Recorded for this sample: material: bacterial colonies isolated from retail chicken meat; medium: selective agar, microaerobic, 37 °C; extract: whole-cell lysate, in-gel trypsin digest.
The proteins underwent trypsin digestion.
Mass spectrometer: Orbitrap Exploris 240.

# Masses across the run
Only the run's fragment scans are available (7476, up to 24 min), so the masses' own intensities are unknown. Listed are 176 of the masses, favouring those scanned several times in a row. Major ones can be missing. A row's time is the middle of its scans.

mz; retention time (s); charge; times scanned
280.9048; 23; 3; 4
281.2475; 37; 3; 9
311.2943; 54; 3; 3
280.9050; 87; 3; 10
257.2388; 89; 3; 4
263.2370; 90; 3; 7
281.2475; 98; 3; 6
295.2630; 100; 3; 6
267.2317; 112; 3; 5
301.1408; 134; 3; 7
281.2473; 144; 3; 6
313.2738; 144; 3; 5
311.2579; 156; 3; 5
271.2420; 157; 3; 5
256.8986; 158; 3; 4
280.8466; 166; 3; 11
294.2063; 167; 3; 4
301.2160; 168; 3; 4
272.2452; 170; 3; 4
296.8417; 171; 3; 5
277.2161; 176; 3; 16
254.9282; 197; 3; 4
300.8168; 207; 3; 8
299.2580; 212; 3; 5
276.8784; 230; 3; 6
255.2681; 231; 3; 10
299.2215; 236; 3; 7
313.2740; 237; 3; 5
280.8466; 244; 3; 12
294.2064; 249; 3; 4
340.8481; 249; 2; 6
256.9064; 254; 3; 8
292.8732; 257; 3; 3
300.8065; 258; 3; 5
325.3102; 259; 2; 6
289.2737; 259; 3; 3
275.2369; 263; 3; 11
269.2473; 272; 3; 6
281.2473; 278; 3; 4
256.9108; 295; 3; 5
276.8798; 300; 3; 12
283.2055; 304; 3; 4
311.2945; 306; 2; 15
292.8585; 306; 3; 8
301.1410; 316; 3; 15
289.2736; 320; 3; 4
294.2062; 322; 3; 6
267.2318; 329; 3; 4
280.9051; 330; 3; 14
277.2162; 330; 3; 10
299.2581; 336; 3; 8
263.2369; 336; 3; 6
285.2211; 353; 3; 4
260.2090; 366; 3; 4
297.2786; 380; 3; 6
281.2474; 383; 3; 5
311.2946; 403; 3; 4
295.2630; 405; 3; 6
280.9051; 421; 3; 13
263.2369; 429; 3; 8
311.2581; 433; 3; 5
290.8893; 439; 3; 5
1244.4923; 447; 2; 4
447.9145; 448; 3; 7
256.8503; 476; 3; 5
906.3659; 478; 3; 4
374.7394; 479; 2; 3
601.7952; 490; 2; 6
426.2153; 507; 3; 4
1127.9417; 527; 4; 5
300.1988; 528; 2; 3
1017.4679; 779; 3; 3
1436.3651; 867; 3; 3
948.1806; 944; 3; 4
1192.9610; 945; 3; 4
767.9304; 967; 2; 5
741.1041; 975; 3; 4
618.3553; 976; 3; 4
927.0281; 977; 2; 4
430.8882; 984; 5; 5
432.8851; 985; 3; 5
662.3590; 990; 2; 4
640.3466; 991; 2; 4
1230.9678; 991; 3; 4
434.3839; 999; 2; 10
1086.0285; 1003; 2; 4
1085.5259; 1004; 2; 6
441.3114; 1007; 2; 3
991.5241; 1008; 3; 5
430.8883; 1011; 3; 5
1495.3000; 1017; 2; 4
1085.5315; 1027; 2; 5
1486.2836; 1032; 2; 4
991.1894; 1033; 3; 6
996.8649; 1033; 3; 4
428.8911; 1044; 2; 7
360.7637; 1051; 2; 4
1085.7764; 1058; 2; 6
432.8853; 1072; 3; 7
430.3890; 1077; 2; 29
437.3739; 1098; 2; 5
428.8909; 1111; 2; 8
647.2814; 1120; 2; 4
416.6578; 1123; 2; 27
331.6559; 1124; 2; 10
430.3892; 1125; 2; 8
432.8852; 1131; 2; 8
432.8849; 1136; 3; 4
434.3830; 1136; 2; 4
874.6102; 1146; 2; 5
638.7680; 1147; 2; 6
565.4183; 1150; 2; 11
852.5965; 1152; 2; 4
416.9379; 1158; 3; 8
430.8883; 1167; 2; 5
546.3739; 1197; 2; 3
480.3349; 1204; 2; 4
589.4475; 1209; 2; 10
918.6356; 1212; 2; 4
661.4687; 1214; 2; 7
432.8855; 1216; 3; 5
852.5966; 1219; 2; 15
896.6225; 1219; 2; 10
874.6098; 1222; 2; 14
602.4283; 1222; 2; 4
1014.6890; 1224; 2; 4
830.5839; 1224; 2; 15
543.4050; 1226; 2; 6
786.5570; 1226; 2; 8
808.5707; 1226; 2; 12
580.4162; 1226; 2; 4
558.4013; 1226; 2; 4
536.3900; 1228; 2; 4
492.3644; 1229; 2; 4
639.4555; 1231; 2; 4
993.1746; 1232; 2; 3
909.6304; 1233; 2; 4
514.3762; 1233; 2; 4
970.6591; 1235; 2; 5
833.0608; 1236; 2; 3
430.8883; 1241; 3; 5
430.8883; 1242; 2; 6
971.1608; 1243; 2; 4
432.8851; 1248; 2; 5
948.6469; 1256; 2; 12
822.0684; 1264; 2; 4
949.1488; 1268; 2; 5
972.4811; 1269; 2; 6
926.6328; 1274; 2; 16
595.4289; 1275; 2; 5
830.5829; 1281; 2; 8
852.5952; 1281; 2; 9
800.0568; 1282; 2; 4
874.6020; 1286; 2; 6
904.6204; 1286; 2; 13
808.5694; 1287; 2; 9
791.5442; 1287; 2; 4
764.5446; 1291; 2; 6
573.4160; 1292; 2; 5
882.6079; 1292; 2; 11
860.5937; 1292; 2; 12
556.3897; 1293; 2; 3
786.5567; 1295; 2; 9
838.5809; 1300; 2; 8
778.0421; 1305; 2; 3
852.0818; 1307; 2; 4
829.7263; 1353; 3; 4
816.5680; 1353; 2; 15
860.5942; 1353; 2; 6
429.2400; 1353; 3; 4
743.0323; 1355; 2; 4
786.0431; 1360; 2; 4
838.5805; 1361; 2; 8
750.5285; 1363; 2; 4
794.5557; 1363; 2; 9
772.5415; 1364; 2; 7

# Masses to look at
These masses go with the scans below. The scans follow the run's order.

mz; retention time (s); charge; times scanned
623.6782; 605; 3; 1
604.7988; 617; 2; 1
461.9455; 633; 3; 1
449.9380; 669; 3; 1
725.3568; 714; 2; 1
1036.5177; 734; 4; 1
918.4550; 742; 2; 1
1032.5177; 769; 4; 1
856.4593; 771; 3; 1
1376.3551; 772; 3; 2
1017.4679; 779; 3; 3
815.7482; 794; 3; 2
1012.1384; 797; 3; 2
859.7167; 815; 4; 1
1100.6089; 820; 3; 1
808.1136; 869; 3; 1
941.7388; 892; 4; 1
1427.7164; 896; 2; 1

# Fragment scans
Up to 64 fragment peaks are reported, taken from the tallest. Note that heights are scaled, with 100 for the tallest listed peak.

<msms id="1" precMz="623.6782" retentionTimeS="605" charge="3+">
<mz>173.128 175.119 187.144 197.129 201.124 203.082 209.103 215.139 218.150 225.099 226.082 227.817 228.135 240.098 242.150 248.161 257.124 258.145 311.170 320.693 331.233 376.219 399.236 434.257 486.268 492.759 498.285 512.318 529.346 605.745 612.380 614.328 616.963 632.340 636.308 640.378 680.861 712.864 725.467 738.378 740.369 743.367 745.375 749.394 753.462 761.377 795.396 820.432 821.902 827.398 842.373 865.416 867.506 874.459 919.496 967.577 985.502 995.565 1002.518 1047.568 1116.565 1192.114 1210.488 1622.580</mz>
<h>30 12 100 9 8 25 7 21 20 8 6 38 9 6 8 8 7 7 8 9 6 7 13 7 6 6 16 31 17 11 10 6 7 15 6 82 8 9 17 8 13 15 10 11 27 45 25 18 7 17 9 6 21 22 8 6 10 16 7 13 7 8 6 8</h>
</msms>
Suggested sequence: RLELQINQLEQQQTK
Match confidence: 99%
Annotated peaks:
- y2, 248.161
- b5²⁺, 320.693
- y3, 376.219
- b3, 399.236
- b7²⁺, 434.257
- y4-H2O, 486.268
- y8-H2O²⁺, 492.759
- b8²⁺, 498.285
- b4, 512.318
- a5, 612.380
- y5-H2O, 614.328
- y5, 632.340
- b5, 640.378
- a6, 725.467
- y6-H2O, 743.367
- b6, 753.462
- y6, 761.377
- b7, 867.506
- y7, 874.459
- y8-NH3, 985.502
- b8, 995.565
- y8, 1002.518
- y9, 1116.565

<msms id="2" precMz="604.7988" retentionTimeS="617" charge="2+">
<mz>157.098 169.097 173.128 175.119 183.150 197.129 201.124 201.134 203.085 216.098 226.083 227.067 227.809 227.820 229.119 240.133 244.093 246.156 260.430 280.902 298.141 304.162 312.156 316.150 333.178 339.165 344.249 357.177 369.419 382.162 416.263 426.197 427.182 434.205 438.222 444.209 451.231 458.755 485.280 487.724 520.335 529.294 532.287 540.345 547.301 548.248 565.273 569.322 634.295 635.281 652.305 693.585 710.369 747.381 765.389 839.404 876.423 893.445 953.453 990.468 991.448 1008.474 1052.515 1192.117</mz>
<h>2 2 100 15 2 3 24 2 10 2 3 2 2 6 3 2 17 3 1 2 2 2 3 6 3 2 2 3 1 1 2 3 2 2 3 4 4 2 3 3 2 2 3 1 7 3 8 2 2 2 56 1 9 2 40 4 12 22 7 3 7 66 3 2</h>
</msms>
Suggested sequence: SIDQLSNFER
Match confidence: 99%
Annotated peaks:
- a2, 173.128
- y1, 175.119
- b2, 201.124
- int DQ-CO, 216.098
- int ID, 229.119
- int DQ, 244.093
- b3-H2O, 298.141
- y2, 304.162
- b3, 316.150
- int IDQ, 357.177
- b4-H2O, 426.197
- b4-NH3, 427.182
- y3-NH3, 434.205
- y7-H2O²⁺, 438.222
- b4, 444.209
- y3, 451.231
- y4-NH3, 548.248
- y4, 565.273
- y5-H2O, 634.295
- y5-NH3, 635.281
- y5, 652.305
- y6-H2O, 747.381
- y6, 765.389
- y7-NH3, 876.423
- y7, 893.445
- y8-H2O, 990.468
- y8-NH3, 991.448
- y8, 1008.474

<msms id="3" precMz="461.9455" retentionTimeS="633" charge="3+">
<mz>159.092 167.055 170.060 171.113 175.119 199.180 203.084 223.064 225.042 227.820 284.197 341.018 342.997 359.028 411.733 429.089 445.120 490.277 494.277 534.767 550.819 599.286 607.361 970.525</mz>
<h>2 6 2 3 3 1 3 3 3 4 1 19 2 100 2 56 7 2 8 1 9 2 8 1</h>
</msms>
Suggested sequence: AVILGGNRIPFAR
Match confidence: 90%
Annotated peaks:
- b2, 171.113
- y1, 175.119
- b3, 284.197
- y4, 490.277
- y9²⁺, 494.277
- y10²⁺, 550.819
- y11²⁺, 607.361
- y9-NH3, 970.525

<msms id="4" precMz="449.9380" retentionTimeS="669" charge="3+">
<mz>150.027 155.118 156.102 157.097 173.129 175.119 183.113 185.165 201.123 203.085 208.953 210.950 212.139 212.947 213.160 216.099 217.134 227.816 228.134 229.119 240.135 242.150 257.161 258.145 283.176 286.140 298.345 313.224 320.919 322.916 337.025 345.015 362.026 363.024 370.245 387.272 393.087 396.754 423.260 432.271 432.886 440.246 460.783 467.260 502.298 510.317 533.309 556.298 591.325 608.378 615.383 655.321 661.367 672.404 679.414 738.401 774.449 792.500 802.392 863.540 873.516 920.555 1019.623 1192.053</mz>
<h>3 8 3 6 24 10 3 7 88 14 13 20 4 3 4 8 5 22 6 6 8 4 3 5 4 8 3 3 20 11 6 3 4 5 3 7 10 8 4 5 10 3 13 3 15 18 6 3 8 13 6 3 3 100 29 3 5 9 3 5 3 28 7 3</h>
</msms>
Suggested sequence: AGSIVGALAGKYLK
Match confidence: 99%
Annotated peaks:
- b3, 216.099
- int VGA, 228.134
- int GSI-H2O, 240.135
- int GAL, 242.150
- int AGK, 257.161
- int GSI, 258.145
- int LAGK, 370.245
- y7²⁺, 396.754
- y3, 423.260
- y8²⁺, 432.271
- y9²⁺, 460.783
- b6-H2O, 467.260
- y10²⁺, 510.317
- y5, 608.378
- y6, 679.414
- y7, 792.500
- y8, 863.540
- y9, 920.555
- y10, 1019.623

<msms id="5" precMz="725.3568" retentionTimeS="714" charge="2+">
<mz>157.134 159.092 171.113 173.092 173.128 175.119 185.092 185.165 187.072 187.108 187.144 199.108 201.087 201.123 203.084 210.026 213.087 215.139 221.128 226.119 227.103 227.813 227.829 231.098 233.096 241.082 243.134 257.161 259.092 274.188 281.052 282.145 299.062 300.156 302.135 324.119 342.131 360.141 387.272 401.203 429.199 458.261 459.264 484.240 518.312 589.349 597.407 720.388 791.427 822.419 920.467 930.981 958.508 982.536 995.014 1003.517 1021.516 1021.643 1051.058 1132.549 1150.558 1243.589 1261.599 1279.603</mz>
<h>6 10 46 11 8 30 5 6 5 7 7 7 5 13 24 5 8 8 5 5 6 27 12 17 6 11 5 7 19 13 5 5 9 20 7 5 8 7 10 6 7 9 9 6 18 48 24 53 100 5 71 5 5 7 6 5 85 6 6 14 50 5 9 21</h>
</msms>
Suggested sequence: GLEETEAMAMIVR
Match confidence: 99%
Annotated peaks:
- b2, 171.113
- int EA-CO, 173.092
- y1, 175.119
- int EA, 201.087
- int AM, 203.084
- int ET-H2O, 213.087
- int LE-CO, 215.139
- int ET, 231.098
- int EE-H2O, 241.082
- int LE, 243.134
- y2-NH3, 257.161
- int EE, 259.092
- y2, 274.188
- b3-H2O, 282.145
- b3, 300.156
- int TEA, 302.135
- int EET-H2O, 342.131
- int EET, 360.141
- y3, 387.272
- a4, 401.203
- b4, 429.199
- y4, 518.312
- y5, 589.349
- y6, 720.388
- y7, 791.427
- y8, 920.467
- y9, 1021.516
- y10-H2O, 1132.549
- y10, 1150.558
- y11-H2O, 1261.599
- y11, 1279.603

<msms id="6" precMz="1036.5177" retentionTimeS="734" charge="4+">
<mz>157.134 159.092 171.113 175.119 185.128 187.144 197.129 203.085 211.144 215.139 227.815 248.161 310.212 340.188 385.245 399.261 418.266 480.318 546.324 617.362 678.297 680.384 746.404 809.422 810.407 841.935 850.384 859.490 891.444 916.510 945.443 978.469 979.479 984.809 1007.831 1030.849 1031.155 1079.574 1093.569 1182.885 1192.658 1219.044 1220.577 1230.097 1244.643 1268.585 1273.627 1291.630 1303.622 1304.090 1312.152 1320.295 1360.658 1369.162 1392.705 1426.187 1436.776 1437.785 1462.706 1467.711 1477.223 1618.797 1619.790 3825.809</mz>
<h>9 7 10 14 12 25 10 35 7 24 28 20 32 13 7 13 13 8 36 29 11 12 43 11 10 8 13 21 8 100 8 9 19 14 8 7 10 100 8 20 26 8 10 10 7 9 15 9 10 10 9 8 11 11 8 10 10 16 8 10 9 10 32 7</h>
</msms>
Suggested sequence: LTIAVNNDSPAKTIEDLKTM[+15.9949]GDDYNNTLYGIEAGAGLTK
Match confidence: 90%
Annotated peaks:
- int IA-CO, 157.134
- int AV, 171.113
- int IA, 185.128
- a2, 187.144
- b2-H2O, 197.129
- b2, 215.139
- y2, 248.161
- b3-H2O, 310.212
- int TIAV, 385.245
- b4, 399.261
- y4, 418.266
- b5-H2O, 480.318
- y6, 546.324
- y7, 617.362
- y8, 746.404
- b16²⁺, 841.935
- y9, 859.490
- y17-H2O²⁺, 891.444
- y10, 916.510
- y11, 1079.574
- y12, 1192.658
- b23²⁺, 1230.097

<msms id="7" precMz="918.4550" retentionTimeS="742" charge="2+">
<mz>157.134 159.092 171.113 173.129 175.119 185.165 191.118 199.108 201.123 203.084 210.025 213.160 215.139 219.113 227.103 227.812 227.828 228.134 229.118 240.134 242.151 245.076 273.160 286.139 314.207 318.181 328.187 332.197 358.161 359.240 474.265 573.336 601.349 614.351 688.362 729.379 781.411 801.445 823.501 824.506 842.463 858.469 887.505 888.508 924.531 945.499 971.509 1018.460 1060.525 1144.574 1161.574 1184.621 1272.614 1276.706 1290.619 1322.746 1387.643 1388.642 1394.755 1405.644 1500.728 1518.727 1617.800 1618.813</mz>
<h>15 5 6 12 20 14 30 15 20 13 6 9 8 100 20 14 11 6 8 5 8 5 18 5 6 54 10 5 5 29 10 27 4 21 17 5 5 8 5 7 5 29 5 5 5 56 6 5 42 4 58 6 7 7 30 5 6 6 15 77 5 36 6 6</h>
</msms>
Suggested sequence: FAVLDETDSGLDVDALR
Match confidence: 99%
Annotated peaks:
- int AV, 171.113
- y1, 175.119
- int VL-CO, 185.165
- a2, 191.118
- int LD-CO, 201.123
- int VL, 213.160
- b2, 219.113
- int LD, 229.118
- int DE, 245.076
- int GLD, 286.139
- b3, 318.181
- int VLD, 328.187
- int LDE, 358.161
- y3, 359.240
- y4, 474.265
- y5, 573.336
- y6, 688.362
- y7, 801.445
- y8, 858.469
- y9, 945.499
- y10, 1060.525
- y11, 1161.574
- y12-H2O, 1272.614
- y12, 1290.619
- y13-H2O, 1387.643
- y13-H2O isotope, 1388.642
- y13, 1405.644
- y14-H2O, 1500.728
- y14, 1518.727
- y15, 1617.800
- y15 isotope, 1618.813

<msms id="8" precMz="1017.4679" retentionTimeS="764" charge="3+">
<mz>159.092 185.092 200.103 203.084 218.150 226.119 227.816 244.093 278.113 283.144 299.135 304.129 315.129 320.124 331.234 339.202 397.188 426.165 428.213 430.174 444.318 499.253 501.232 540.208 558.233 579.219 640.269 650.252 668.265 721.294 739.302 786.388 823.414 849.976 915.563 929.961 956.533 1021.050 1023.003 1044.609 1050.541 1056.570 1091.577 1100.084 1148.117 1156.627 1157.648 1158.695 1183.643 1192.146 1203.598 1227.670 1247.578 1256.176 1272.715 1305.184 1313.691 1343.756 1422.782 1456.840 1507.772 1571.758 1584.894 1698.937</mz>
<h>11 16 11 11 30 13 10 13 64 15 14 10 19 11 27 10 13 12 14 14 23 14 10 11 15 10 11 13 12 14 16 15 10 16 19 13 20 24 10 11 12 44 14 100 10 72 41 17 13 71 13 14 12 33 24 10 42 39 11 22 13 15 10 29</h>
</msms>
Suggested sequence: SPNMQWDFWSLSPESAHQVAYLM[+15.9949]GPR
Match confidence: 90%
Annotated peaks:
- immonium W, 159.092
- b2, 185.092
- b3, 299.135
- b4, 430.174
- b5, 558.233
- y14²⁺, 786.388
- y7, 823.414
- y17²⁺, 929.961
- y18²⁺, 1023.003
- y9, 1050.541
- y14-CH4SO, 1507.772
- y14, 1571.758

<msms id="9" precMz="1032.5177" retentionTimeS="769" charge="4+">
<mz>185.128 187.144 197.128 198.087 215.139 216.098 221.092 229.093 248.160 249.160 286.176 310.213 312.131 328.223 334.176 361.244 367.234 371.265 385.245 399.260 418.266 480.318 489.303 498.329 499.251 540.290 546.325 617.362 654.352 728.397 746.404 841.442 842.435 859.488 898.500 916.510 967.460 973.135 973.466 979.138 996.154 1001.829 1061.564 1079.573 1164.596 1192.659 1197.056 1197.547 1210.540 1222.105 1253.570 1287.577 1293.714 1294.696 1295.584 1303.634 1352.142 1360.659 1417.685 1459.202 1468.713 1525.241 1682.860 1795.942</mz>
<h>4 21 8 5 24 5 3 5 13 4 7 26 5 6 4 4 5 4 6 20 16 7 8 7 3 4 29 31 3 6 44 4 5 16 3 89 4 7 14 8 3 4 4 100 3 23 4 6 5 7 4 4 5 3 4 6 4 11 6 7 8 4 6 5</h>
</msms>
Compared with scan 6, the neutral mass is about 16.00 Da lighter. Shared peaks include scan 6's y4, y6, y7, y8, y9, y10, y11 and y12. Shifted by that mass, divided by the ion's charge: scan 6's b23²⁺ to 1222.105.
Suggested sequence: LTIAVNNDSPAKTIEDLKTMGDDYNNTLYGIEAGAGLTK
Match confidence: 99%
Annotated peaks:
- int IA, 185.128
- a2, 187.144
- b2-H2O, 197.128
- int NT-H2O, 198.087
- b2, 215.139
- int NT, 216.098
- int YG, 221.092
- int NN, 229.093
- y2, 248.160
- int TIA, 286.176
- b3-H2O, 310.213
- b3, 328.223
- int LYG, 334.176
- y3, 361.244
- a4, 371.265
- int TIAV, 385.245
- b4, 399.260
- y4, 418.266
- b5-H2O, 480.318
- y5, 489.303
- b5, 498.329
- y11²⁺, 540.290
- y6, 546.325
- y7, 617.362
- b13-H2O²⁺, 654.352
- y8-H2O, 728.397
- y8, 746.404
- b8, 841.442
- y9, 859.488
- y10-H2O, 898.500
- y10, 916.510
- b27³⁺, 979.138
- y11-H2O, 1061.564
- y11, 1079.573
- b22²⁺, 1164.596
- y12, 1192.659
- b23²⁺, 1222.105
- y13, 1293.714
- b24²⁺, 1303.634
- b25-NH3²⁺, 1352.142
- b25²⁺, 1360.659
- b26²⁺, 1417.685
- b27-H2O²⁺, 1459.202
- b16, 1682.860
- b17, 1795.942

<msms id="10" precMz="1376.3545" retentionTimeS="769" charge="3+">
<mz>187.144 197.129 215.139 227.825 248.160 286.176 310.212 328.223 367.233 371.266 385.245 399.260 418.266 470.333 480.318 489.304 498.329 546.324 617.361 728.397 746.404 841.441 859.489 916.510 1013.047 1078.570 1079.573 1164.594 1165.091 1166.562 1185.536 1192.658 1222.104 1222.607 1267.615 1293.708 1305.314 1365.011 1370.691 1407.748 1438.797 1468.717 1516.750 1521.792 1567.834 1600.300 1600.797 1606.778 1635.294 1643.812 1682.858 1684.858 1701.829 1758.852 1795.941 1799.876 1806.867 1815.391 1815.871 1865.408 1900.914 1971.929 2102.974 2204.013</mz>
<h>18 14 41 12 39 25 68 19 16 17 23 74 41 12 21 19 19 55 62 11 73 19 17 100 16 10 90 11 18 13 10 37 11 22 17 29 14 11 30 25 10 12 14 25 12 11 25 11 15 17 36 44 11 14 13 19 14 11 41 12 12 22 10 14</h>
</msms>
The same neutral mass as scan 9, in a different charge state and at about the same time. Shared peaks include that scan's y6, y7, y8, y9, y10, y11, y12 and y13.
Suggested sequence: LTIAVNNDSPAKTIEDLKTMGDDYNNTLYGIEAGAGLTK
Match confidence: 99%
Annotated peaks:
- a2, 187.144
- b2-H2O, 197.129
- b2, 215.139
- y2, 248.160
- int TIA, 286.176
- b3-H2O, 310.212
- b3, 328.223
- a4, 371.266
- int TIAV, 385.245
- b4, 399.260
- y4, 418.266
- a5, 470.333
- b5-H2O, 480.318
- y5, 489.304
- b5, 498.329
- y6, 546.324
- y7, 617.361
- y8-H2O, 728.397
- y8, 746.404
- b8, 841.441
- y9, 859.489
- y10, 916.510
- b19²⁺, 1013.047
- b20²⁺, 1078.570
- y11, 1079.573
- b22²⁺, 1164.594
- b22²⁺ isotope, 1165.091
- y22²⁺, 1166.562
- y12, 1192.658
- b23²⁺, 1222.104
- b23²⁺ isotope, 1222.607
- y13, 1293.708
- p-NH3³⁺, 1370.691
- y14, 1407.748
- b14, 1438.797
- y15, 1521.792
- b15, 1567.834
- y30²⁺, 1600.300
- y30²⁺ isotope, 1600.797
- y31-NH3²⁺, 1635.294
- y31²⁺, 1643.812
- b16, 1682.858
- y16, 1684.858
- b17, 1795.941
- y17, 1799.876
- y34-NH3²⁺, 1806.867
- y19, 1971.929
- y20, 2102.974
- y21, 2204.013

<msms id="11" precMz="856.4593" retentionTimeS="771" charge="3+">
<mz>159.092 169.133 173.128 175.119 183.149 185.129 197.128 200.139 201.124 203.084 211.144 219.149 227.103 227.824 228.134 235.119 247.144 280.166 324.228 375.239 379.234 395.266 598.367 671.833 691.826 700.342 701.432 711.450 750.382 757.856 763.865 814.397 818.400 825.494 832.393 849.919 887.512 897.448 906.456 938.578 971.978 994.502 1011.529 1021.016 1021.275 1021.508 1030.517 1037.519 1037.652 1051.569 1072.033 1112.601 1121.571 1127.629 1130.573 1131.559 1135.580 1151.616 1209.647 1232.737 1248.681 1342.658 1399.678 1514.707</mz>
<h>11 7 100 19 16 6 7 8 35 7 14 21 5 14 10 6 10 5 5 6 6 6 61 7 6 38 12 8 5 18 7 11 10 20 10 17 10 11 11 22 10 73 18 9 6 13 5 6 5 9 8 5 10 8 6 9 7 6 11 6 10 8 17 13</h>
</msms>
Suggested sequence: FVGVFKPEFYNDSVLNIPVINR
Match confidence: 90%
Annotated peaks:
- y1, 175.119
- a2, 219.149
- b2, 247.144
- int VFK, 375.239
- y5, 598.367
- y6, 711.450
- y7, 825.494
- y8, 938.578
- y9, 1037.652
- b9, 1051.569

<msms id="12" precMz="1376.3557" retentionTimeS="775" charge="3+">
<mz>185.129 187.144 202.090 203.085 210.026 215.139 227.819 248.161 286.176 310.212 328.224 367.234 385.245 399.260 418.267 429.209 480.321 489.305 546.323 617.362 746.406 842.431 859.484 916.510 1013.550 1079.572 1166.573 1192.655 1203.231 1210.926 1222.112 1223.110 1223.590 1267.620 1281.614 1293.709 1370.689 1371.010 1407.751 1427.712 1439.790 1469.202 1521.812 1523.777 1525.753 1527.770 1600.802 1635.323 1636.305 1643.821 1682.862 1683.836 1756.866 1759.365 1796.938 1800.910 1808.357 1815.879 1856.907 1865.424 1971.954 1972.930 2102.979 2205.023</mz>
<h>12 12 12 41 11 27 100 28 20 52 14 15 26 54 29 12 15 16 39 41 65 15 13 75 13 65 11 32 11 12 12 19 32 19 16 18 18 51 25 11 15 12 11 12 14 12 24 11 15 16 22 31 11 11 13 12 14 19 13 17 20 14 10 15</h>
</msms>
Same neutral mass as scan 9, in a different charge state and at about the same time. The peaks in common include scan 9's y6, y7, y8, y9, y10, y11, y12 and y13.
Suggested sequence: LTIAVNNDSPAKTIEDLKTMGDDYNNTLYGIEAGAGLTK
Match confidence: 99%
Annotated peaks:
- int IA, 185.129
- a2, 187.144
- b2, 215.139
- y2, 248.161
- int TIA, 286.176
- b3-H2O, 310.212
- b3, 328.224
- int TIAV, 385.245
- b4, 399.260
- y4, 418.267
- b5-H2O, 480.321
- y5, 489.305
- y6, 546.323
- y7, 617.362
- y8, 746.406
- y9, 859.484
- y10, 916.510
- y11, 1079.572
- y22²⁺, 1166.573
- y12, 1192.655
- b23²⁺, 1222.112
- y23²⁺, 1223.110
- y13, 1293.709
- p-NH3³⁺, 1370.689
- y14, 1407.751
- y15, 1521.812
- y31-NH3²⁺, 1635.323
- y31²⁺, 1643.821
- b16, 1682.862
- y19, 1971.954
- y20, 2102.979

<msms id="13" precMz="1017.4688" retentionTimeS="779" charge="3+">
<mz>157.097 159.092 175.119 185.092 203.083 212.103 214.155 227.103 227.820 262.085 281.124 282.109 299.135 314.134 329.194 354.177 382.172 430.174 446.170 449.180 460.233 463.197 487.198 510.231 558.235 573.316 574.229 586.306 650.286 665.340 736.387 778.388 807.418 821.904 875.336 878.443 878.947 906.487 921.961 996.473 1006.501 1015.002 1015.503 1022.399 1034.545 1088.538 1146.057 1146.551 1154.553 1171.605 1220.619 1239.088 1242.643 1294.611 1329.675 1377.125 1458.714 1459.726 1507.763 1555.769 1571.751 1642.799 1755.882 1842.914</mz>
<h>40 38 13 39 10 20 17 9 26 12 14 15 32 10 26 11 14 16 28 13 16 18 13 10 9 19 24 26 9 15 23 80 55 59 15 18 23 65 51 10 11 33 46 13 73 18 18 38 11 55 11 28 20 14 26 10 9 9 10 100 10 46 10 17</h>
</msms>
Suggested sequence: SPNM[+15.9949]QWDFWSLSPESAHQVAYLMGPR
Match confidence: 99%
Annotated peaks:
- a2, 157.097
- immonium W, 159.092
- y1, 175.119
- b2, 185.092
- int PN, 212.103
- int PE, 227.103
- int NM[+15.9949], 262.085
- b3-H2O, 281.124
- b3-NH3, 282.109
- b3, 299.135
- int SPE, 314.134
- y3, 329.194
- b4-CH4SO, 382.172
- int QWD, 430.174
- b4, 446.170
- int WDF, 449.180
- y4, 460.233
- int PNM[+15.9949]Q, 487.198
- b5-CH4SO, 510.231
- y5, 573.316
- b5, 574.229
- y10²⁺, 586.306
- int PESAHQ, 650.286
- y12²⁺, 665.340
- y6, 736.387
- y14²⁺, 778.388
- y7, 807.418
- y15²⁺, 821.904
- b7, 875.336
- y16²⁺, 878.443
- y16²⁺ isotope, 878.947
- y8, 906.487
- y17²⁺, 921.961
- y18²⁺, 1015.002
- y18²⁺ isotope, 1015.503
- b8, 1022.399
- y9, 1034.545
- y19²⁺, 1088.538
- y20²⁺, 1146.057
- y20²⁺ isotope, 1146.551
- y10, 1171.605
- y21²⁺, 1239.088
- y11, 1242.643
- y22-NH3²⁺, 1294.611
- y12, 1329.675
- y13, 1458.714
- y13 isotope, 1459.726
- y14, 1555.769
- y15, 1642.799
- y16, 1755.882
- y17, 1842.914

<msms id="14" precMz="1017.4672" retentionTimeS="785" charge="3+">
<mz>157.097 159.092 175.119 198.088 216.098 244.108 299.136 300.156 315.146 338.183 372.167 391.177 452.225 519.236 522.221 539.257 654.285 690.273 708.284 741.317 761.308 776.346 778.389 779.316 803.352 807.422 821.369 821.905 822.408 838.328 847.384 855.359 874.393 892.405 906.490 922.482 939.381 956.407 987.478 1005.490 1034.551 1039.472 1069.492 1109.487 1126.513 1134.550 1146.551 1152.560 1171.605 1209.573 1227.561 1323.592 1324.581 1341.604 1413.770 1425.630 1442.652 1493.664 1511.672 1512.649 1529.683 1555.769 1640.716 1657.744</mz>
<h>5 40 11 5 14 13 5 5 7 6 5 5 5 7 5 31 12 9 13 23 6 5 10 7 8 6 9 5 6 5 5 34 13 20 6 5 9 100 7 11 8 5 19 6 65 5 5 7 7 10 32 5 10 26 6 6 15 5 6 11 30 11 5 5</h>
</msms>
The same precursor as scan 13 and at about the same time. Shared peaks include that scan's y1, y7, y8, y9, y10, y14, y14²⁺ and y15²⁺.
Suggested sequence: SPNM[+15.9949]QWDFWSLSPESAHQVAYLMGPR
Match confidence: 85%
Alternatives: anything else - 15%
Annotated peaks:
- a2, 157.097
- immonium W, 159.092
- y1, 175.119
- b3, 299.136
- y14²⁺, 778.389
- y7, 807.422
- y15²⁺, 821.905
- y15²⁺ isotope, 822.408
- y8, 906.490
- y9, 1034.551
- y10, 1171.605
- y14, 1555.769

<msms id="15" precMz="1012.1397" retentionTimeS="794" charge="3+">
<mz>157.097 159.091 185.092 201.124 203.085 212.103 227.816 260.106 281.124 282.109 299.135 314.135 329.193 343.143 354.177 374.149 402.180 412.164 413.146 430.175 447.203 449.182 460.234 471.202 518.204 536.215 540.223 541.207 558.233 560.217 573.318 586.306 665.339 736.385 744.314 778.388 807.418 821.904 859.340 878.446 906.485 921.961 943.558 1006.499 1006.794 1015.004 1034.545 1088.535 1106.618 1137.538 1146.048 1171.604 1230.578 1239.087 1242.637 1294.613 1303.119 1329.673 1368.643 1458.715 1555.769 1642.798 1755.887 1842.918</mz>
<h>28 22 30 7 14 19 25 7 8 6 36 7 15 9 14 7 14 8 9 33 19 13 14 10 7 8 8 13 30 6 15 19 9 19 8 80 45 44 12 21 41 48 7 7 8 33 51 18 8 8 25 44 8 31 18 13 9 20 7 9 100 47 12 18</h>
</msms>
Compared with scan 14, this peptide measures about 15.98 Da lighter. Recurring here: that scan's b3, y7, y8, y9, y10, y14, y14²⁺ and y15²⁺.
Suggested sequence: SPNMQWDFWSLSPESAHQVAYLMGPR
Match confidence: 99%
Annotated peaks:
- a2, 157.097
- immonium W, 159.091
- b2, 185.092
- int SL, 201.124
- int PN, 212.103
- int MQ, 260.106
- b3-H2O, 281.124
- b3-NH3, 282.109
- b3, 299.135
- int SPE, 314.135
- y3, 329.193
- int PNM, 343.143
- int NMQ, 374.149
- a4, 402.180
- b4-H2O, 412.164
- b4-NH3, 413.146
- b4, 430.175
- int WDF, 449.182
- y4, 460.234
- int PNMQ, 471.202
- int DFWS, 536.215
- b5-H2O, 540.223
- b5-NH3, 541.207
- b5, 558.233
- y5, 573.318
- y10²⁺, 586.306
- y12²⁺, 665.339
- y6, 736.385
- b6, 744.314
- y14²⁺, 778.388
- y7, 807.418
- y15²⁺, 821.904
- b7, 859.340
- y16²⁺, 878.446
- y8, 906.485
- y17²⁺, 921.961
- y18²⁺, 1015.004
- y9, 1034.545
- y19²⁺, 1088.535
- y20-NH3²⁺, 1137.538
- y20²⁺, 1146.048
- y10, 1171.604
- y21-NH3²⁺, 1230.578
- y21²⁺, 1239.087
- y11, 1242.637
- y22-NH3²⁺, 1294.613
- y22²⁺, 1303.119
- y12, 1329.673
- y23²⁺, 1368.643
- y13, 1458.715
- y14, 1555.769
- y15, 1642.798
- y16, 1755.887
- y17, 1842.918

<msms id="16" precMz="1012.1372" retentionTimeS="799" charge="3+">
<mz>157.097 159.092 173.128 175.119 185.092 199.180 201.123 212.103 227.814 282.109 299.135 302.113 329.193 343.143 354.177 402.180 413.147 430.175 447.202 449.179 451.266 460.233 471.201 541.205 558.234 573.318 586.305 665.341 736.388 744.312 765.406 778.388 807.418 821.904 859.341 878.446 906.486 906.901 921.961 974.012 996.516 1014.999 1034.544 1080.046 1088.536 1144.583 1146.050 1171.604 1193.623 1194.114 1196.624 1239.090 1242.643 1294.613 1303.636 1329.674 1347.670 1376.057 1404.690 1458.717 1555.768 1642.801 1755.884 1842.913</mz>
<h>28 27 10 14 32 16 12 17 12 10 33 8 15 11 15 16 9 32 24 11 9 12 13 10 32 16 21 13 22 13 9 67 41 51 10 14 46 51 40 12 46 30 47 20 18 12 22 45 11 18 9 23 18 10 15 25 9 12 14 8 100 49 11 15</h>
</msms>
The same precursor as scan 15 and at about the same time. Shared peaks include that scan's y16, y16²⁺, y17, y17²⁺, y18²⁺, y19²⁺, y20²⁺ and y21²⁺.
Suggested sequence: SPNMQWDFWSLSPESAHQVAYLMGPR
Match confidence: 99%
Annotated peaks:
- a2, 157.097
- immonium W, 159.092
- int SL-CO, 173.128
- y1, 175.119
- b2, 185.092
- int SL, 201.123
- int PN, 212.103
- b3-NH3, 282.109
- b3, 299.135
- int WD, 302.113
- y3, 329.193
- int PNM, 343.143
- a4, 402.180
- b4-NH3, 413.147
- b4, 430.175
- int WDF, 449.179
- y4, 460.233
- int PNMQ, 471.201
- b5-NH3, 541.205
- b5, 558.234
- y5, 573.318
- y10²⁺, 586.305
- y12²⁺, 665.341
- b6, 744.312
- y14²⁺, 778.388
- y7, 807.418
- y15²⁺, 821.904
- b7, 859.341
- y16²⁺, 878.446
- y8, 906.486
- y17²⁺, 921.961
- y18²⁺, 1014.999
- y9, 1034.544
- y19²⁺, 1088.536
- y20²⁺, 1146.050
- y10, 1171.604
- y21²⁺, 1239.090
- y11, 1242.643
- y22-NH3²⁺, 1294.613
- y12, 1329.674
- y13, 1458.717
- y14, 1555.768
- y15, 1642.801
- y16, 1755.884
- y17, 1842.913

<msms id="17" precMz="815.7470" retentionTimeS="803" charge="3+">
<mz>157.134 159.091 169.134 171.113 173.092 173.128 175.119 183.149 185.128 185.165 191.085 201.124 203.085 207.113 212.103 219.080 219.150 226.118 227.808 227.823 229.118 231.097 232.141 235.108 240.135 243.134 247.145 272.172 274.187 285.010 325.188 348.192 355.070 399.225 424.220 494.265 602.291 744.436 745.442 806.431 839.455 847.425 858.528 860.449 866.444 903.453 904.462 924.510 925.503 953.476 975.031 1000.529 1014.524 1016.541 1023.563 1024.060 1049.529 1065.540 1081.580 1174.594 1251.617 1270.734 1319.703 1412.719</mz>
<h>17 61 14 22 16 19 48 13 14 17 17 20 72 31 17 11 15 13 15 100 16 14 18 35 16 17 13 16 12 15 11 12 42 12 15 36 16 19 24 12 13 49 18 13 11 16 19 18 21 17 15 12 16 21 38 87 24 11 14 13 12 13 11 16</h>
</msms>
Suggested sequence: SFLAFELDRYLGWPGQAPSYK
Match confidence: 90%
Annotated peaks:
- immonium W, 159.091
- a2, 207.113
- b2, 235.108
- b3, 348.192
- y8²⁺, 424.220
- y4, 494.265
- y8, 847.425
- y18²⁺, 1049.529
- b12, 1412.719

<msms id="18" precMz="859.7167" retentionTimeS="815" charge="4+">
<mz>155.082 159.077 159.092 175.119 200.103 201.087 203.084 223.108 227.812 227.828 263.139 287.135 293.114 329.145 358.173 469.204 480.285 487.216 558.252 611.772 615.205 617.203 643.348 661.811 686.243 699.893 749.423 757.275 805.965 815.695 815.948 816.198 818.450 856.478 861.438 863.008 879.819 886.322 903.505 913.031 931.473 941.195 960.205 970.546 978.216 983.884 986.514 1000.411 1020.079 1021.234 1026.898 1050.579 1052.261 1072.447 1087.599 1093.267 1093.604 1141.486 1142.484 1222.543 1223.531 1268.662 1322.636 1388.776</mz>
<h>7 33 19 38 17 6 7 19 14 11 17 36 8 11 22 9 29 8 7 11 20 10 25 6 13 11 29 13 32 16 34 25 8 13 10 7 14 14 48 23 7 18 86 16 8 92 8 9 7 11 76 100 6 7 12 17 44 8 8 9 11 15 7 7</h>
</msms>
Suggested sequence: SAQAEAGIAALREEVDTLIVIPNDRLLSISDR
Match confidence: 99%
Annotated peaks:
- b2, 159.077
- y1, 175.119
- int AQ, 200.103
- int AE, 201.087
- b3, 287.135
- int QAE, 329.145
- b4, 358.173
- b5-H2O, 469.204
- y8²⁺, 480.285
- b5, 487.216
- b6, 558.252
- y11²⁺, 643.348
- y12²⁺, 699.893
- y13²⁺, 749.423
- y14²⁺, 805.965
- y21³⁺, 818.450
- y23³⁺, 879.819
- y24³⁺, 903.505
- y16²⁺, 913.031
- y25³⁺, 941.195
- y26³⁺, 960.205
- y17²⁺, 970.546
- y27³⁺, 983.884
- y18²⁺, 1020.079
- y28³⁺, 1026.898
- y29³⁺, 1050.579
- y30³⁺, 1093.267
- y30³⁺ isotope, 1093.604
- b13, 1268.662

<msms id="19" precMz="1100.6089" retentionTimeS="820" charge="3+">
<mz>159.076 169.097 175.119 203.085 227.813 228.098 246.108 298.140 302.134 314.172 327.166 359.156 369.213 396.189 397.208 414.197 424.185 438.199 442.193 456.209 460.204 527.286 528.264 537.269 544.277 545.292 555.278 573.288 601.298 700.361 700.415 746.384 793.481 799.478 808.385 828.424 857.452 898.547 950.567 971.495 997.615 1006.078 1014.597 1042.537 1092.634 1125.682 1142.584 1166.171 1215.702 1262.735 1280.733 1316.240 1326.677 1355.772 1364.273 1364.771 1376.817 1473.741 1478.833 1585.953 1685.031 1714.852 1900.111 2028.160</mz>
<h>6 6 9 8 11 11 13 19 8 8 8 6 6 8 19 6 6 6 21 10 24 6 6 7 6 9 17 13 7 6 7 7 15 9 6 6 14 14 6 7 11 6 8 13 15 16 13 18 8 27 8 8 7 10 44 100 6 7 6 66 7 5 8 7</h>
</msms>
Suggested sequence: TGSVDLPAEVFGVQTNVPLIHQVVVAQLAAAR
Match confidence: 99%
Annotated peaks:
- b2, 159.076
- int PA, 169.097
- y1, 175.119
- b3-H2O, 228.098
- b3, 246.108
- int PAE, 298.140
- int SVD, 302.134
- b4-H2O, 327.166
- int GSVD, 359.156
- int DLPA, 397.208
- b5-H2O, 442.193
- b5, 460.204
- int PAEVF, 544.277
- a6, 545.292
- b6-H2O, 555.278
- b6, 573.288
- int PAEVFG, 601.298
- y7, 700.415
- y15²⁺, 793.481
- y8, 799.478
- y9, 898.547
- y18²⁺, 950.567
- y10, 997.615
- y19-NH3²⁺, 1006.078
- y19²⁺, 1014.597
- y21²⁺, 1092.634
- y11, 1125.682
- y22²⁺, 1166.171
- y23²⁺, 1215.702
- y12, 1262.735
- y26²⁺, 1364.273
- y26²⁺ isotope, 1364.771
- y15, 1585.953
- y16, 1685.031
- b17, 1714.852
- y18, 1900.111
- y19, 2028.160

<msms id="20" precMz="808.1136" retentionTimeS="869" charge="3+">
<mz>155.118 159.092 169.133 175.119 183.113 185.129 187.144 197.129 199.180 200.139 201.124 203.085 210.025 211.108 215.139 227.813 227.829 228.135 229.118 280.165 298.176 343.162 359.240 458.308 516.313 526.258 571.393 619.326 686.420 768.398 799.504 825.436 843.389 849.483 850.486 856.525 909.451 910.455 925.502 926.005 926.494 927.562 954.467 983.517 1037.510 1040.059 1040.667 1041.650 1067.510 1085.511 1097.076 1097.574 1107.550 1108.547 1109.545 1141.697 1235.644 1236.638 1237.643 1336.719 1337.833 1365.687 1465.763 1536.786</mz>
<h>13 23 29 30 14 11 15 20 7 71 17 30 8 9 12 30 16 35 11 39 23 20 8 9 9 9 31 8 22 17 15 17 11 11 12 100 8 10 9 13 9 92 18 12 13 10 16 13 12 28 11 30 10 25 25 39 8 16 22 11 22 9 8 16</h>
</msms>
Suggested sequence: ELKYYAWMPVTIAGIDLVLAR
Match confidence: 99%
Annotated peaks:
- immonium W, 159.092
- y1, 175.119
- a2, 215.139
- int PVT-H2O, 280.165
- int PVT, 298.176
- y3, 359.240
- y4, 458.308
- y5, 571.393
- y6, 686.420
- b6, 768.398
- y7, 799.504
- y8, 856.525
- y9, 927.562
- b7, 954.467
- b8-H2O, 1067.510
- b8, 1085.511
- y11, 1141.697

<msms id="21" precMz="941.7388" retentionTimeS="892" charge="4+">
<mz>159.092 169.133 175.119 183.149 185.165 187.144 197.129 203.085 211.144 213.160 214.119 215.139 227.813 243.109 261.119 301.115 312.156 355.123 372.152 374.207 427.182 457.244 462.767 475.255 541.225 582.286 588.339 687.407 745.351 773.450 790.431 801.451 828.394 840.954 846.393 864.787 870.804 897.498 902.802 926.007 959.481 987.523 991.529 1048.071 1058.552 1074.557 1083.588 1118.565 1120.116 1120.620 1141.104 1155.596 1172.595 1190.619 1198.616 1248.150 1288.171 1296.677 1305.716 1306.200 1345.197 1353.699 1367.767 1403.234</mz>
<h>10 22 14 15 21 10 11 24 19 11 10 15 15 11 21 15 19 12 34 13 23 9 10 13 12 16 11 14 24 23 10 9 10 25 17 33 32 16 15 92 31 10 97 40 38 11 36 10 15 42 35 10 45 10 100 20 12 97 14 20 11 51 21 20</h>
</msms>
Suggested sequence: AN[+0.9840]GQPLYTLVNPVDDALMGITHVLRGEDLLSSTPR
Match confidence: 80%
Alternatives: ANGQ[+0.9840]PLYTLVNPVDDALMGITHVLRGEDLLSSTPR - 20%
Annotated peaks under the best match:
- int PV-CO, 169.133
- y1, 175.119
- int PL-CO, 183.149
- int LV-CO, 185.165
- int TL-CO, 187.144
- int PV, 197.129
- int PL, 211.144
- int LV, 213.160
- int VN, 214.119
- int TL, 215.139
- int N[+0.9840]GQ, 301.115
- int PVD, 312.156
- b4-NH3, 355.123
- b4, 372.152
- int PLY, 374.207
- int PVDD, 427.182
- int PLYT, 475.255
- b6, 582.286
- int PLYTL, 588.339
- int PLYTLV, 687.407
- b7, 745.351
- y7, 773.450
- y14²⁺, 790.431
- b8-H2O, 828.394
- y15²⁺, 840.954
- b8, 846.393
- y24³⁺, 864.787
- y16²⁺, 897.498
- y25³⁺, 902.802
- y17²⁺, 926.007
- b9, 959.481
- y18²⁺, 991.529
- y19²⁺, 1048.071
- b10, 1058.552
- y20²⁺, 1083.588
- y21²⁺, 1141.104
- b11, 1172.595
- y22²⁺, 1198.616
- y23²⁺, 1248.150
- y24-NH3²⁺, 1288.171
- y24²⁺, 1296.677
- y25²⁺, 1353.699
- y26²⁺, 1403.234

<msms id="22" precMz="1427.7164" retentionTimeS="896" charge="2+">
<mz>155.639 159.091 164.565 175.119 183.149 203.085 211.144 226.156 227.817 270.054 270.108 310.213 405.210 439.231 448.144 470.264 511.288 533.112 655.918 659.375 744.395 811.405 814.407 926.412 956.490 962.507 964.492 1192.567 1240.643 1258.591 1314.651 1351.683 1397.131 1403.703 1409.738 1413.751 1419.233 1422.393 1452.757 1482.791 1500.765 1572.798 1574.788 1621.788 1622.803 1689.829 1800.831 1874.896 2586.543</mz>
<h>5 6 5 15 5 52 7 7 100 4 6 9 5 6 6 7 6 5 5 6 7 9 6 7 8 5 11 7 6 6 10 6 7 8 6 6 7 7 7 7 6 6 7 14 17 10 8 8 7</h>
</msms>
Suggested sequence: NSPLVIGLGEGENFLGSDVAAFIDYTR
Match confidence: 90%
Annotated peaks:
- y1, 175.119
- y3, 439.231
- b5, 511.288
- y6, 814.407
- y8, 956.490
- y14, 1574.788
- y17, 1874.896

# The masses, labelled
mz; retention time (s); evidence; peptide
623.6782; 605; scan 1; RLELQINQLEQQQTK
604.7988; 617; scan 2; SIDQLSNFER
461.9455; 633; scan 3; AVILGGNRIPFAR
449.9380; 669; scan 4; AGSIVGALAGKYLK
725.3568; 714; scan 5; GLEETEAMAMIVR
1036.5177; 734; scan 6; LTIAVNNDSPAKTIEDLKTM[+15.9949]GDDYNNTLYGIEAGAGLTK
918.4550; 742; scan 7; FAVLDETDSGLDVDALR
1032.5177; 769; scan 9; LTIAVNNDSPAKTIEDLKTMGDDYNNTLYGIEAGAGLTK
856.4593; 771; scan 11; FVGVFKPEFYNDSVLNIPVINR
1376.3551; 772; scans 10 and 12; LTIAVNNDSPAKTIEDLKTMGDDYNNTLYGIEAGAGLTK
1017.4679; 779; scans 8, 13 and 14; SPNM[+15.9949]QWDFWSLSPESAHQVAYLMGPR
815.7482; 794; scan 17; SFLAFELDRYLGWPGQAPSYK
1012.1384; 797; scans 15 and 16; SPNMQWDFWSLSPESAHQVAYLMGPR
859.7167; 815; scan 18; SAQAEAGIAALREEVDTLIVIPNDRLLSISDR
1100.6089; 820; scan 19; TGSVDLPAEVFGVQTNVPLIHQVVVAQLAAAR
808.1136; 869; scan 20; ELKYYAWMPVTIAGIDLVLAR
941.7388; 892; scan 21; AN[+0.9840]GQPLYTLVNPVDDALMGITHVLRGEDLLSSTPR (site uncertain)
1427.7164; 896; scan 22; NSPLVIGLGEGENFLGSDVAAFIDYTR